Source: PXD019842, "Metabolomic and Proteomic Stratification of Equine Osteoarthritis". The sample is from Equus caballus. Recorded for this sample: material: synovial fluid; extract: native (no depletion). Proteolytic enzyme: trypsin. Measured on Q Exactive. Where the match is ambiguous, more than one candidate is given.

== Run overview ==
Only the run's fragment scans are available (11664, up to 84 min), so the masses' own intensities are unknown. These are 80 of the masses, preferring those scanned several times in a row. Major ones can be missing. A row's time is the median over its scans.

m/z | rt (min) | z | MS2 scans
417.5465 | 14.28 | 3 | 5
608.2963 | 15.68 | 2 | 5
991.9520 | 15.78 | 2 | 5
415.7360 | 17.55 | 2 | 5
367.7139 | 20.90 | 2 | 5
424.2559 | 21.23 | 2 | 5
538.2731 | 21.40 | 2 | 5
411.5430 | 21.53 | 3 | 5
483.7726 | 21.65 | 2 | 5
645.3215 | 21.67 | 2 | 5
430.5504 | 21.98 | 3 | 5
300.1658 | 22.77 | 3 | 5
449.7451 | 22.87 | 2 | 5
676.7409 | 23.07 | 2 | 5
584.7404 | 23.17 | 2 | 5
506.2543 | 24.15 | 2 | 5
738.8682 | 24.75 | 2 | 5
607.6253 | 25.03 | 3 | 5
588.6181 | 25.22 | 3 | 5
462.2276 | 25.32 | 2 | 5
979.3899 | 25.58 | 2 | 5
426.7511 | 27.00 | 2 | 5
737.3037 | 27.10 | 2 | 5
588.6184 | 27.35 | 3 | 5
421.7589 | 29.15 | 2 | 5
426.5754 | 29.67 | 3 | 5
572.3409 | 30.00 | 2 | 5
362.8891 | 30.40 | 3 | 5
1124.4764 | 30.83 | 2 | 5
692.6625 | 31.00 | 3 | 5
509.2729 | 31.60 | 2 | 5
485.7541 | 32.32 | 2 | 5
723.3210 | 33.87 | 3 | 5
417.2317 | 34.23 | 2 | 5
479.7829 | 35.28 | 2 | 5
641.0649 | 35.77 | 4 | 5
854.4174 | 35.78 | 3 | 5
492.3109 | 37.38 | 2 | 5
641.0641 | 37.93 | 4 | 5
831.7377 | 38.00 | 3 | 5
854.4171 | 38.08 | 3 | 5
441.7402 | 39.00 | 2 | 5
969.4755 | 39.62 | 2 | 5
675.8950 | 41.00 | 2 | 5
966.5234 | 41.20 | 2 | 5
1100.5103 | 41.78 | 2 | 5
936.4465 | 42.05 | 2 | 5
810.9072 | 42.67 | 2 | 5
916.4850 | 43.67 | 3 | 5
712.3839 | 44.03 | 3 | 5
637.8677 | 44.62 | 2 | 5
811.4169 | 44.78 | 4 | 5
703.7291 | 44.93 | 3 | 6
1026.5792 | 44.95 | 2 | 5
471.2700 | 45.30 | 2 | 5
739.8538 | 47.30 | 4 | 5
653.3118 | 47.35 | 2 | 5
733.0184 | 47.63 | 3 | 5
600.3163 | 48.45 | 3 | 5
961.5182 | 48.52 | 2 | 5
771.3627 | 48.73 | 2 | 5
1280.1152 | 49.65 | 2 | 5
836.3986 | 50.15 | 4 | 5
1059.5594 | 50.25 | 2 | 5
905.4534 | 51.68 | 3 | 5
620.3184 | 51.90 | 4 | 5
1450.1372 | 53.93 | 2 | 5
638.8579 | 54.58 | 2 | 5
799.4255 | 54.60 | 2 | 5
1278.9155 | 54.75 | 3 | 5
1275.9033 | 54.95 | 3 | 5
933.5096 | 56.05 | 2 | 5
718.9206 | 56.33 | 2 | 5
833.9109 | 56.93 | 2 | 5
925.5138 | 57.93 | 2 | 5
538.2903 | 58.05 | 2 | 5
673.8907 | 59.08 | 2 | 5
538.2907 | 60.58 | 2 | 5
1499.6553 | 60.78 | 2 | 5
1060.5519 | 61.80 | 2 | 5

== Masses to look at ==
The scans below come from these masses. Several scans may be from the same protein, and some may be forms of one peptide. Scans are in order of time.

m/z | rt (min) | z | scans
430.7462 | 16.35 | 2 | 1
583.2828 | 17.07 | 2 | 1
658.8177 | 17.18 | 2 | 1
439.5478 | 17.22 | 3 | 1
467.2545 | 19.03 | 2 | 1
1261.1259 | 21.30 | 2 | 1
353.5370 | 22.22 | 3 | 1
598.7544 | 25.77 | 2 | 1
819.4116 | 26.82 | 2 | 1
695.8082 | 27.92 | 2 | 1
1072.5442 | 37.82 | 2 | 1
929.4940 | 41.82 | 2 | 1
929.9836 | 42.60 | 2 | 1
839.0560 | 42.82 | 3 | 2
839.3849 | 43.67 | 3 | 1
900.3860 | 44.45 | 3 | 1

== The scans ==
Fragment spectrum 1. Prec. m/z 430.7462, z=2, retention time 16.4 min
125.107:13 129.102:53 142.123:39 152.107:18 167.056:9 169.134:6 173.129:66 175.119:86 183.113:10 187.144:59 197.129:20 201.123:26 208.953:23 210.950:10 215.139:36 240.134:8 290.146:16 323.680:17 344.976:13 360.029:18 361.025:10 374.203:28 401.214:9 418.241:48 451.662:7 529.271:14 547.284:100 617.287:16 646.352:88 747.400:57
Peak annotations:
y1 +R: 175.119
y2 +D: 290.146
y3 +K: 418.241
y5 +DL: 646.352
y5++: 323.680
y6 +T: 747.400
y6++: 374.203
b2 +IT: 215.139
y3-NH3: 401.214
b2-H2O: 197.129
a2: 187.144
Match: ITDLKDR [near certain]

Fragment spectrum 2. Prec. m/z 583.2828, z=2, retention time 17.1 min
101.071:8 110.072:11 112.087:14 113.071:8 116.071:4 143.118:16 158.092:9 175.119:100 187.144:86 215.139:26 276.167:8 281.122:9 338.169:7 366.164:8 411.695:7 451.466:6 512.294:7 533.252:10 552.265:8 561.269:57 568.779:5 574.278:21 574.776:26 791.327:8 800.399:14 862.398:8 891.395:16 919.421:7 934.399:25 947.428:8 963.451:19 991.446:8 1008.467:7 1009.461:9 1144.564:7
Peak annotations:
y1 +R: 175.119
y2 +T: 276.167
y4 +HV: 512.294
y7 +SSN: 800.399
b2 +TL: 215.139
b3 +E[Cation:Na]: 366.164
b7: 791.327
b9 +VT: 991.446
y1-NH3: 158.092
y8-NH3: 934.399
a2: 187.144
a3: 338.169
a9: 963.451
precursor-H2O++: 574.278
imm. H: 110.072
imm. R-NH3: 112.087
precursor-H2O++ iso1: 574.776
Match: TLESSNHVTR plus a sodium ion in place of a proton (+21.982 Da), site not determined [very likely]

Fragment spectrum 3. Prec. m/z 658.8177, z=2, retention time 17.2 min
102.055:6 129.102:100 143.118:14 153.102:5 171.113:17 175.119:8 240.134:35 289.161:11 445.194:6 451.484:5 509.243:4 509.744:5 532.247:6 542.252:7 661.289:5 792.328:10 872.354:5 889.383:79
Peak annotations:
y1 +R: 175.119
y2 +N: 289.161
y4 +NE: 532.247
y5 +E: 661.289
y6 +M: 792.328
y7 +P: 889.383
y7++: 445.194
y8++ +K: 509.243
b2 +VA: 171.113
y7-NH3: 872.354
b2-H2O: 153.102
a2: 143.118
imm. E: 102.055
y8++ iso1: 509.744
Match: VAEKPMENENR [near certain]

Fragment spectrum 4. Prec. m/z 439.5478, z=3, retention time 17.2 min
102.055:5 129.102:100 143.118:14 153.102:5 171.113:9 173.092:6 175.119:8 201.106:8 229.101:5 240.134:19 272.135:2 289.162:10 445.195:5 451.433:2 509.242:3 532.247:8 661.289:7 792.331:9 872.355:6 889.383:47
Same neutral mass as scan 3, at another charge and at about the same time. Recurring here: scan 3's y1, y2, y4, y5, y6, y7, y7++ and y8++.
Peak annotations:
y1 +R: 175.119
y2 +N: 289.162
y4 +NE: 532.247
y5 +E: 661.289
y6 +M: 792.331
y7 +P: 889.383
y7++: 445.195
y8++ +K: 509.242
b2 +VA: 171.113
y2-NH3: 272.135
y7-NH3: 872.355
b2-H2O: 153.102
a2: 143.118
int(PM-CO): 201.106
int(PM): 229.101
imm. E: 102.055
Match: VAEKPMENENR [near certain]

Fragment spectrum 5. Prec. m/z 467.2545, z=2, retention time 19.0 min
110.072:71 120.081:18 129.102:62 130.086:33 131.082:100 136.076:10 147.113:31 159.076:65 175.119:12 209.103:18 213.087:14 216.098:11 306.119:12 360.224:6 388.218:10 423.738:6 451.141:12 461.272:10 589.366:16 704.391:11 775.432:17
Peak annotations:
y1 +K: 147.113
y3 +NV: 360.224
y4 +T: 461.272
y5 +K: 589.366
y6 +D: 704.391
y7 +A: 775.432
y7++: 388.218
y8++ +A: 423.738
b2 +SA: 159.076
y1-H2O: 129.102
y1-NH3: 130.086
a2: 131.082
int(TN): 216.098
Match: SAADKTNVK [near certain]

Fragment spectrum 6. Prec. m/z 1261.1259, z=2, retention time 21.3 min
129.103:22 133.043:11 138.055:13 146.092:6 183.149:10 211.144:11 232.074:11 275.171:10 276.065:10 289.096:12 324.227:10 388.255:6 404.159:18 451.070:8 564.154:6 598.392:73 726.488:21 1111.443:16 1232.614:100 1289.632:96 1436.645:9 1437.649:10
Peak annotations:
b13: 1232.614
b14 +G: 1289.632
y1-H2O: 129.103
Match: KESNLTSTLSGGGGGAAADSLGGKEEK [toss-up]

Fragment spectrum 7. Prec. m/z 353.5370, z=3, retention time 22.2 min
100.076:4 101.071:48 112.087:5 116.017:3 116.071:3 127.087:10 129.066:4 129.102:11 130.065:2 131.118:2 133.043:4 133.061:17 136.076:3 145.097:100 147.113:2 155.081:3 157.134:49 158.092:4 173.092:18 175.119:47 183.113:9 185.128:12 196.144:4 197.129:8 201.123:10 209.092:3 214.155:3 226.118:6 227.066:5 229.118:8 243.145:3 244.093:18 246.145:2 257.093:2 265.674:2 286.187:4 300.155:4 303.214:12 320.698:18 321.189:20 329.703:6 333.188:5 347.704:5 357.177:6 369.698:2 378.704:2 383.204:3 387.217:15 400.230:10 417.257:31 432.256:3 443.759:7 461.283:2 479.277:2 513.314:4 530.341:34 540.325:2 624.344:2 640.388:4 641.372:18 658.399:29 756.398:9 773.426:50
Peak annotations:
y1 +R: 175.119
y2 +K: 303.214
y3 +N: 417.257
y4 +I: 530.341
y4++: 265.674
y5 +Q: 658.399
y5++: 329.703
y6 +D: 773.426
y6++: 387.217
y7++ +L: 443.759
y8++ +A: 479.277
b2 +TA: 173.092
y1-NH3: 158.092
y2-NH3: 286.187
y3-NH3: 400.230
y4-NH3: 513.314
y5-NH3: 641.372
y5-NH3++: 321.189
y6-NH3++: 378.704
b2-H2O: 155.081
a2: 145.097
int(AL-CO): 157.134
int(AL): 185.128
int(LD-CO): 201.123
int(LD): 229.118
int(NK): 243.145
int(DQ): 244.093
int(ALD): 300.155
int(LDQ): 357.177
imm. Q: 101.071
imm. R-NH3: 112.087
Match: TALDQINKR [near certain]

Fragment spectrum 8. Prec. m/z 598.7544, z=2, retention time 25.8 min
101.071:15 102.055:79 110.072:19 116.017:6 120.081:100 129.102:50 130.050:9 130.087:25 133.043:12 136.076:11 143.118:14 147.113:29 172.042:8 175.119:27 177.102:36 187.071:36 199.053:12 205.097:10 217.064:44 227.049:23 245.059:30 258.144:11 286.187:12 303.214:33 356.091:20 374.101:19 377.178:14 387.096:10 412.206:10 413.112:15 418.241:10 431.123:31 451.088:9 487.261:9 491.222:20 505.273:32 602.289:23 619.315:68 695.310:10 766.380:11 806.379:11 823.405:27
Peak annotations:
y1 +K: 147.113
y2 +R: 303.214
y3 +D: 418.241
y4 +S: 505.273
y5 +N: 619.315
y6 +F: 766.380
y7 +G: 823.405
y7++: 412.206
b2 +C[Pyro-carbamidomethyl]T: 245.059
b3 +E: 374.101
b4 +G: 431.123
y1-H2O: 129.102
y1-NH3: 130.087
y2-NH3: 286.187
y4-H2O: 487.261
y5-NH3: 602.289
y7-NH3: 806.379
b2-H2O: 227.049
b3-H2O: 356.091
b4-H2O: 413.112
a1: 116.017
a2: 217.064
int(GF-CO): 177.102
int(EG): 187.071
int(GF): 205.097
imm. E: 102.055
imm. F: 120.081
Match: C[Pyro-carbamidomethyl]TEGFNSDRK [likely]

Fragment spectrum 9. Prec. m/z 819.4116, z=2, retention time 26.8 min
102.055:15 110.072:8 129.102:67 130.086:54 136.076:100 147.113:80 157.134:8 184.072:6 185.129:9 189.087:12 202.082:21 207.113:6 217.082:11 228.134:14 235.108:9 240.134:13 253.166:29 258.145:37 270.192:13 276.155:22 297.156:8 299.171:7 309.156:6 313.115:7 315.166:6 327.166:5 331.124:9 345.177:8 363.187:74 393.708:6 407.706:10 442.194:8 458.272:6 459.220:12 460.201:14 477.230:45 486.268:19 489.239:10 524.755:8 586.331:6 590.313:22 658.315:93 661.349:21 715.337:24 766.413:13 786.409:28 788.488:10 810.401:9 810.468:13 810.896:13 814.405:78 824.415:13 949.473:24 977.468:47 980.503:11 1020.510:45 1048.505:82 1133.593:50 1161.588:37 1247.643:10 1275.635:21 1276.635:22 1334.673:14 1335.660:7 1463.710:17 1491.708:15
Peak annotations:
y1 +K: 147.113
y2 +E: 276.155
y3 +S: 363.187
y4 +N: 477.230
y5 +L: 590.313
y6 +A: 661.349
y7 +Y: 824.415
y9 +GV: 980.503
b2 +LR: 270.192
b4 +SE: 486.268
b6 +GD: 658.315
b7 +G: 715.337
b8 +V: 814.405
b8++: 407.706
b9 +Y: 977.468
b9++: 489.239
b10 +A: 1048.505
b10++: 524.755
b11 +L: 1161.588
b12 +N: 1275.635
b14 +SE: 1491.708
y1-H2O: 129.102
y1-NH3: 130.086
y2-H2O: 258.145
y3-H2O: 345.177
y4-H2O: 459.220
y4-NH3: 460.201
b2-NH3: 253.166
a4: 458.272
a8: 786.409
a9: 949.473
a10: 1020.510
a11: 1133.593
a12: 1247.643
a14: 1463.710
precursor-H2O++: 810.401
precursor-NH3++: 810.896
int(AL-CO): 157.134
int(NS-H2O): 184.072
int(AL): 185.129
int(SE-CO): 189.087
int(NS): 202.082
int(YA-CO): 207.113
int(SE): 217.082
int(LN): 228.134
int(YA): 235.108
int(LNS-H2O): 297.156
int(ALN): 299.171
int(NSE-H2O): 313.115
int(LNS): 315.166
int(NSE): 331.124
imm. E: 102.055
imm. Y: 136.076
b12 iso1: 1276.635
Match: LRSEGDGVYALNSEK [near certain]

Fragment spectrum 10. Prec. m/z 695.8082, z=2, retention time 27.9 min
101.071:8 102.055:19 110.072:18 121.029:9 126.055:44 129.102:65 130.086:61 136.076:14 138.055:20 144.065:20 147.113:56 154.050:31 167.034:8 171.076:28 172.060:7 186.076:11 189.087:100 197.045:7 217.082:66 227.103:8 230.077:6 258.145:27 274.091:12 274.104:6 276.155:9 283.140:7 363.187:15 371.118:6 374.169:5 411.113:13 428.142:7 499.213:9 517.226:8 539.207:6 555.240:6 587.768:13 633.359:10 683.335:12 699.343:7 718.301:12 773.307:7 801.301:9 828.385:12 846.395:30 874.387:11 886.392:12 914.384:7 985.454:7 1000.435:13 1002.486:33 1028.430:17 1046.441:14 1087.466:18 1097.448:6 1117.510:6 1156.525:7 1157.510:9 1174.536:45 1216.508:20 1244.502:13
Peak annotations: none made
Match: no reliable match

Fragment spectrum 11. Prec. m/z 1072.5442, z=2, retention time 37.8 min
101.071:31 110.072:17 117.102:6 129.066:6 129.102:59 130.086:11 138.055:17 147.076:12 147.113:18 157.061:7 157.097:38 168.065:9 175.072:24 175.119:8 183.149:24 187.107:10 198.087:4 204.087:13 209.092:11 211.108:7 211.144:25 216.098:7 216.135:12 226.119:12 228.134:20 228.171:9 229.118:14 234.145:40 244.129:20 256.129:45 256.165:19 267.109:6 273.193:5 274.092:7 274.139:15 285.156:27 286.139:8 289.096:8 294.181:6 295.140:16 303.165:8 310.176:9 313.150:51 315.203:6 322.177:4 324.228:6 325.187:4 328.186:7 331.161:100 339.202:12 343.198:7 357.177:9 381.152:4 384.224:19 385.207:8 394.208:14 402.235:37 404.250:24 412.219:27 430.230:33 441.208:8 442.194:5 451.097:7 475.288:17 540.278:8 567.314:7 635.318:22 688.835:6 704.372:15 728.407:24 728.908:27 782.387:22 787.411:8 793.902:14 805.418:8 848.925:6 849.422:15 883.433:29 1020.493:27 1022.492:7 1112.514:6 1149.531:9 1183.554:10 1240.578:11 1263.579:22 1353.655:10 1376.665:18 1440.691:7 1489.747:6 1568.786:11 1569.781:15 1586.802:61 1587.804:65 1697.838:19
Peak annotations:
y1 +K: 147.113
y2 +S: 234.145
y4 +GL: 404.250
y5 +A: 475.288
y6 +C[Carbamidomethyl]: 635.318
y7 +F: 782.387
y8 +T: 883.433
y9 +H: 1020.493
y10 +E: 1149.531
y11 +N: 1263.579
y12 +L: 1376.665
y12++: 688.835
y13 +I: 1489.747
y14 +P: 1586.802
y14++: 793.902
b2 +SS: 175.072
b3 +V: 274.139
b4 +G: 331.161
b5 +V: 430.230
y1-H2O: 129.102
y1-NH3: 130.086
y2-H2O: 216.135
y14-H2O: 1568.786
y14-NH3: 1569.781
y15-NH3: 1697.838
y15-H2O++: 848.925
y15-NH3++: 849.422
b2-H2O: 157.061
b3-H2O: 256.129
b4-H2O: 313.150
b5-H2O: 412.219
b6-H2O: 540.278
a2: 147.076
a4: 303.165
a5: 402.235
int(AG): 129.066
int(VG): 157.097
int(PI-CO): 183.149
int(SV): 187.107
int(PI): 211.144
int(QP): 226.119
int(VQ): 228.134
int(SVG): 244.129
int(VGV): 256.165
int(EH): 267.109
int(GVQ): 285.156
int(C[Carbamidomethyl]AG): 289.096
int(PIL): 324.228
int(VQP): 325.187
int(QPI): 339.202
int(SVGV): 343.198
int(LNE): 357.177
int(NEH): 381.152
int(VGVQ): 384.224
int(PILNE): 567.314
int(PILNEH): 704.372
imm. Q: 101.071
imm. H: 110.072
y14 iso1: 1587.804
Match: SSVGVQPILNEHTFC[Carbamidomethyl]AGLSK [near certain]

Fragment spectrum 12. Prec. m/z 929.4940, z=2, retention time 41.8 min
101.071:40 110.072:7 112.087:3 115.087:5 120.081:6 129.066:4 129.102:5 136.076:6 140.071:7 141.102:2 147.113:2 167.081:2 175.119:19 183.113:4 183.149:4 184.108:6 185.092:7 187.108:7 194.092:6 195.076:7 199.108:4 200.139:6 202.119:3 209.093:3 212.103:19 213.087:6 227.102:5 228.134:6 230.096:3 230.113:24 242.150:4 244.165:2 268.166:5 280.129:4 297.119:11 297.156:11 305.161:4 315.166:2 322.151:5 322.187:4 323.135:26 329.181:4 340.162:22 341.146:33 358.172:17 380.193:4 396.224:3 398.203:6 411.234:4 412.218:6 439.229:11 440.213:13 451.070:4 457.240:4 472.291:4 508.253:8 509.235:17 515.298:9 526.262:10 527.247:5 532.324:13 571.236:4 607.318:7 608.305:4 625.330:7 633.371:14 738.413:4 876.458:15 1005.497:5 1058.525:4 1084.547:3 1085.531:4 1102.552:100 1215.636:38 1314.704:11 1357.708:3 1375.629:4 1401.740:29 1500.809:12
Peak annotations:
y1 +R: 175.119
y2 +F: 322.187
y4 +PL: 532.324
y5 +T: 633.371
y8 +GGE: 876.458
y9 +E: 1005.497
y10 +P: 1102.552
y11 +L: 1215.636
y12 +V: 1314.704
y13 +S: 1401.740
y14 +V: 1500.809
b2 +QT: 230.113
b3 +Q: 358.172
b4 +V: 457.240
y2-NH3: 305.161
y4-NH3: 515.298
y10-H2O: 1084.547
y10-NH3: 1085.531
b2-H2O: 212.103
b2-NH3: 213.087
b3-H2O: 340.162
b3-NH3: 341.146
b4-H2O: 439.229
b4-NH3: 440.213
b5-H2O: 526.262
b5-NH3: 527.247
b6-H2O: 625.330
b7-H2O: 738.413
a1: 101.071
a2: 202.119
int(VS): 187.108
int(TP): 199.108
int(QV-CO): 200.139
int(PE-H2O): 209.093
int(PE): 227.102
int(QV): 228.134
int(QVS-H2O): 297.156
int(QVS): 315.166
int(TQV): 329.181
int(PEGGET): 571.236
imm. R-NH3: 112.087
imm. F: 120.081
Match: QTQVSVLPEGGETPLFR [near certain]

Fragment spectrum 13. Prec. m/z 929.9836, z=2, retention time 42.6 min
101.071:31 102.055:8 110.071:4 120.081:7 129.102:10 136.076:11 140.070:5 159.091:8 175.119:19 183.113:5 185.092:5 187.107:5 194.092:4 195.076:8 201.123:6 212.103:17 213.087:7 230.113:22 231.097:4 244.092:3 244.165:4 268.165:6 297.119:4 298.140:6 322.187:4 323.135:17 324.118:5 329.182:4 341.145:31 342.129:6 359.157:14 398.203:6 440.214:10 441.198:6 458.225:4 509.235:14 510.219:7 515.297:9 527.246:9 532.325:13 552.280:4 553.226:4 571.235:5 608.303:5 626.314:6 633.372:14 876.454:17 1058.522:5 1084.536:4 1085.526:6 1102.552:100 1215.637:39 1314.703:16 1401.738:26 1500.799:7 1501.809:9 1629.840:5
Relative to scan 12, this peptide measures about 0.98 Da heavier. Recurring here: that scan's y4, y5, y8, y10, y11, y12, y13 and y14. Moved by the same mass: scan 12's b3 to 359.157, b4 to 458.225.
Peak annotations:
y1 +R: 175.119
y2 +F: 322.187
y4 +PL: 532.325
y5 +T: 633.372
y8 +GGE: 876.454
y10 +PE: 1102.552
y11 +L: 1215.637
y12 +V: 1314.703
y13 +S: 1401.738
y14 +V: 1500.799
y15 +Q[Deamidated]: 1629.840
b2 +QT: 230.113
b3 +Q[Deamidated]: 359.157
b4 +V: 458.225
y4-NH3: 515.297
y10-H2O: 1084.536
y10-NH3: 1085.526
b2-H2O: 212.103
b2-NH3: 213.087
b3-H2O: 341.145
b3-NH3: 342.129
b4-H2O: 440.214
b4-NH3: 441.198
b5-H2O: 527.246
b6-H2O: 626.314
a1: 101.071
int(VS): 187.107
int(TQ[Deamidated]): 231.097
int(EGG): 244.092
int(PEGGET): 571.235
imm. E: 102.055
imm. F: 120.081
y14 iso1: 1501.809
Match: QTQ[Deamidated]VSVLPEGGETPLFR [very likely]; else Q[Deamidated]TQVSVLPEGGETPLFR [long shot]

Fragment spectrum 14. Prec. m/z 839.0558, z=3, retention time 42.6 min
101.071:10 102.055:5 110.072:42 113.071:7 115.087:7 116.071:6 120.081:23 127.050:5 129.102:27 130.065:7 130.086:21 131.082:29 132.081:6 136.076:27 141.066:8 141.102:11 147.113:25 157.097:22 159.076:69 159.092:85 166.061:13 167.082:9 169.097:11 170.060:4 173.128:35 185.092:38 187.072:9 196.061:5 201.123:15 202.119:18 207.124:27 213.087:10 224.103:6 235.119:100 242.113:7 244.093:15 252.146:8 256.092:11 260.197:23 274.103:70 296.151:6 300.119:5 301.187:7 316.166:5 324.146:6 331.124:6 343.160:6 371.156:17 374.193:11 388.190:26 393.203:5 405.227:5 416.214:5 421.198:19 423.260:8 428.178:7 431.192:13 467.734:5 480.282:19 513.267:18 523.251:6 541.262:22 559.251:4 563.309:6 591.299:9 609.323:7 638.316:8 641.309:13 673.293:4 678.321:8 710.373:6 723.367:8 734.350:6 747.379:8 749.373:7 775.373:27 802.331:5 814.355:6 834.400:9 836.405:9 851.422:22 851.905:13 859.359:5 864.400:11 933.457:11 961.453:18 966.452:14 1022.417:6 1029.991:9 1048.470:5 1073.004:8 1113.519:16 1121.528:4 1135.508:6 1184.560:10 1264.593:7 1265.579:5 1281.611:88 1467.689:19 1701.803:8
Peak annotations:
y1 +K: 147.113
y2 +L: 260.197
y3 +Y: 423.260
y4 +G: 480.282
y5 +E: 609.323
y6 +N: 723.367
y7 +Q: 851.422
y8 +D: 966.452
y9 +F: 1113.519
y10 +A: 1184.560
y11 +P: 1281.611
y11++: 641.309
y12 +W: 1467.689
y12++: 734.350
y14 +PH: 1701.803
y19++: 1073.004
y20++ +P: 1121.528
b2 +TG: 159.076
b3 +D: 274.103
b4 +P: 371.156
b9: 814.355
b11 +PH: 1048.470
y1-H2O: 129.102
y1-NH3: 130.086
y7-NH3: 834.400
y11-NH3: 1264.593
b2-H2O: 141.066
b3-H2O: 256.092
a2: 131.082
a4: 343.160
int(PA-CO): 141.102
int(PS-CO): 157.097
int(PS-H2O): 167.082
int(PA): 169.097
int(PS): 185.092
int(GE): 187.072
int(PH-CO): 207.124
int(DP): 213.087
int(PSG-H2O): 224.103
int(PH): 235.119
int(PSG): 242.113
int(DQ): 244.093
int(HW-CO): 296.151
int(DPS): 300.119
int(PAF): 316.166
int(HW): 324.146
int(SGEG): 331.124
int(GLPH): 405.227
int(PHW): 421.198
int(PSGEG): 428.178
int(PAFD): 431.192
int(PSGEGL): 541.262
int(PAFDQ): 559.251
int(PAFDQN): 673.293
imm. Q: 101.071
imm. E: 102.055
imm. H: 110.072
imm. F: 120.081
imm. Y: 136.076
imm. W: 159.092
Match: TGDPSGEGLPHWPAFDQNEGYLK [near certain]

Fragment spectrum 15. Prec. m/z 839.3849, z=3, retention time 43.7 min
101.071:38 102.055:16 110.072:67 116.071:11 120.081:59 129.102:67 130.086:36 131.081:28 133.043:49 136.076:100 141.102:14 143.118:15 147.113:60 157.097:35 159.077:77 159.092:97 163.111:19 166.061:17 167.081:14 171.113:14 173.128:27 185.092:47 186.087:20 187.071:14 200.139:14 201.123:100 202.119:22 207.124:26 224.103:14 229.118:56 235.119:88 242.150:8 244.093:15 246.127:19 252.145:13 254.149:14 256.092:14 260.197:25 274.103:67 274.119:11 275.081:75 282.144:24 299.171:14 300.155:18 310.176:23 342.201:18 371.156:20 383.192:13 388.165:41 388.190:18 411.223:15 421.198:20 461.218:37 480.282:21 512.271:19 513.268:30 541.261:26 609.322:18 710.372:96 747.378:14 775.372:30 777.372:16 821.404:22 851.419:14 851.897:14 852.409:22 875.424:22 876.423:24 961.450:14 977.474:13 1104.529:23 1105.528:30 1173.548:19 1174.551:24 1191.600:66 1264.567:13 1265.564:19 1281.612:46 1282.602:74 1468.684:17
Against scan 14, this peptide measures about 0.99 Da heavier. The peaks in common include scan 14's b2, b3, b4, y1, y2, y4 and y5. Shifted by that mass: scan 14's y7 to 852.409, y11 to 1282.602, y12 to 1468.684.
Peak annotations:
y1 +K: 147.113
y2 +L: 260.197
y4 +GY: 480.282
y5 +E: 609.322
y7 +QN[Deamidated]: 852.409
y11: 1282.602
y12 +W: 1468.684
y14++ +PH: 851.897
b2 +TG: 159.077
b3 +D: 274.103
b4 +P: 371.156
y1-H2O: 129.102
y1-NH3: 130.086
y11-NH3: 1265.564
b3-H2O: 256.092
a2: 131.081
int(GEG): 244.093
int(EGL-H2O): 282.144
int(EGL): 300.155
int(PHW): 421.198
int(PSGEGL): 541.261
imm. Q: 101.071
imm. E: 102.055
imm. H: 110.072
imm. F: 120.081
imm. Y: 136.076
imm. W: 159.092
Match: TGDPSGEGLPHWPAFDQN[Deamidated]EGYLK [likely]; else TGDPSGEGLPHWPAFDQ[Deamidated]NEGYLK [long shot]

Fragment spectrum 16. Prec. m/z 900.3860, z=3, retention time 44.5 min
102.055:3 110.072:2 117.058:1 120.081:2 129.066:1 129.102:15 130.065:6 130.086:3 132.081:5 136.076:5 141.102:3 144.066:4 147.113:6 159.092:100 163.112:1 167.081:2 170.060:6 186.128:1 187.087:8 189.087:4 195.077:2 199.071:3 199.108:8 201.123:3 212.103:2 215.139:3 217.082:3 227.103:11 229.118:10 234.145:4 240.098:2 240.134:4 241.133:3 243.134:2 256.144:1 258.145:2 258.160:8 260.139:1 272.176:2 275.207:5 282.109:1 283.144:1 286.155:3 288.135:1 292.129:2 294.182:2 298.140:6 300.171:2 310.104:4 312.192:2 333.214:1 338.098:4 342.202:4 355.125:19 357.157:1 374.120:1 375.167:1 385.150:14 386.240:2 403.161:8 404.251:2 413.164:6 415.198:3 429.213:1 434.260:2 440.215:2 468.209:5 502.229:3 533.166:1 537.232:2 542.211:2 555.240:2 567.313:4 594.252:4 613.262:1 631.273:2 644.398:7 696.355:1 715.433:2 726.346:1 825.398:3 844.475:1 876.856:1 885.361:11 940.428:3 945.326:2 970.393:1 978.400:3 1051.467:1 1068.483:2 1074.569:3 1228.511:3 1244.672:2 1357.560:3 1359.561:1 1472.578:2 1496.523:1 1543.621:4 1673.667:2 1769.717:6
Peak annotations:
y1 +K: 147.113
y2 +K: 275.207
y3 +E: 404.251
y4 +Y: 567.313
y5 +E: 696.355
y6 +E: 825.398
y7 +D: 940.428
y8 +Q: 1068.483
y9 +C[Carbamidomethyl]: 1228.511
y10 +E: 1357.560
y11 +D: 1472.578
y12 +A: 1543.621
y14 +PE: 1769.717
y14++: 885.361
y15++ +W: 978.400
b2 +DT: 217.082
b3 +W: 403.161
b4 +V: 502.229
b5 +E: 631.273
y1-H2O: 129.102
y1-NH3: 130.086
y3-H2O: 386.240
y14-NH3++: 876.856
b2-H2O: 199.071
b3-H2O: 385.150
b5-H2O: 613.262
b6-H2O: 726.346
a2: 189.087
a3: 375.167
int(PE-CO): 199.108
int(VE-CO): 201.123
int(EL-CO): 215.139
int(PE): 227.103
int(VE): 229.118
int(EK-H2O): 240.134
int(EL): 243.134
int(EK): 258.145
int(WV-CO): 258.160
int(TW-CO): 260.139
int(LW-CO): 272.176
int(WV): 286.155
int(TW): 288.135
int(PEA): 298.140
int(LW): 300.171
int(VEL): 342.202
int(DEE): 374.120
int(PEAD): 413.164
int(WVE): 415.198
int(ELW): 429.213
int(DEC[Carbamidomethyl]Q): 533.166
int(PEADE): 542.211
imm. E: 102.055
imm. Y: 136.076
imm. W: 159.092
Match: DTWVELWPEADEC[Carbamidomethyl]QDEEYEKK [near certain]

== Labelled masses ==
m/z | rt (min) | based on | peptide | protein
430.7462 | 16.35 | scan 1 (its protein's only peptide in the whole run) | ITDLKDR | SPTA1 (rests on one peptide)
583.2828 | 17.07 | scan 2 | TLESSNHVTR and a sodium ion in place of a proton (+21.982 Da), position not fixed by the fragments | A2M
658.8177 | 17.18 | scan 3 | VAEKPMENENR | ITIH4
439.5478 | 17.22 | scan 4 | VAEKPMENENR | ITIH4
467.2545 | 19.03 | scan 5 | SAADKTNVK | HBA (or a close relative)
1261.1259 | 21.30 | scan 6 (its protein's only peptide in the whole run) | KESNLTSTLSGGGGGAAADSLGGKEEK (uncertain) | HOXC6, if the peptide is right (rests on one peptide)
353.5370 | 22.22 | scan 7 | TALDQINKR | hrg
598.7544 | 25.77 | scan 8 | C[Pyro-carbamidomethyl]TEGFNSDRK (uncertain) | VTN, if the peptide is right
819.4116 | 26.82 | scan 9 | LRSEGDGVYALNSEK | Haptoglobin (F6XWM5)
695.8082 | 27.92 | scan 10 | unknown | -
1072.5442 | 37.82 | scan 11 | SSVGVQPILNEHTFC[Carbamidomethyl]AGLSK | Haptoglobin (F6XWM5)
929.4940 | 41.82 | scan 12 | QTQVSVLPEGGETPLFR | GSN
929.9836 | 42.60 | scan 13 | QTQ[Deamidated]VSVLPEGGETPLFR (site uncertain) | GSN
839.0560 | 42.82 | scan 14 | TGDPSGEGLPHWPAFDQNEGYLK | Carboxylic ester hydrolase (A0A9L0SFT5)
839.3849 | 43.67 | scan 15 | TGDPSGEGLPHWPAFDQN[Deamidated]EGYLK (site uncertain) | Carboxylic ester hydrolase (A0A9L0SFT5)
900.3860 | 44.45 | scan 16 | DTWVELWPEADEC[Carbamidomethyl]QDEEYEKK | Complement C3 (A0A9L0RG95)

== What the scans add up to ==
- Scans 9 and 11: 2 peptides of Haptoglobin (LOC100067869, F6XWM5). These scans cover residues 77-91 and 286-305 of its 366 residues.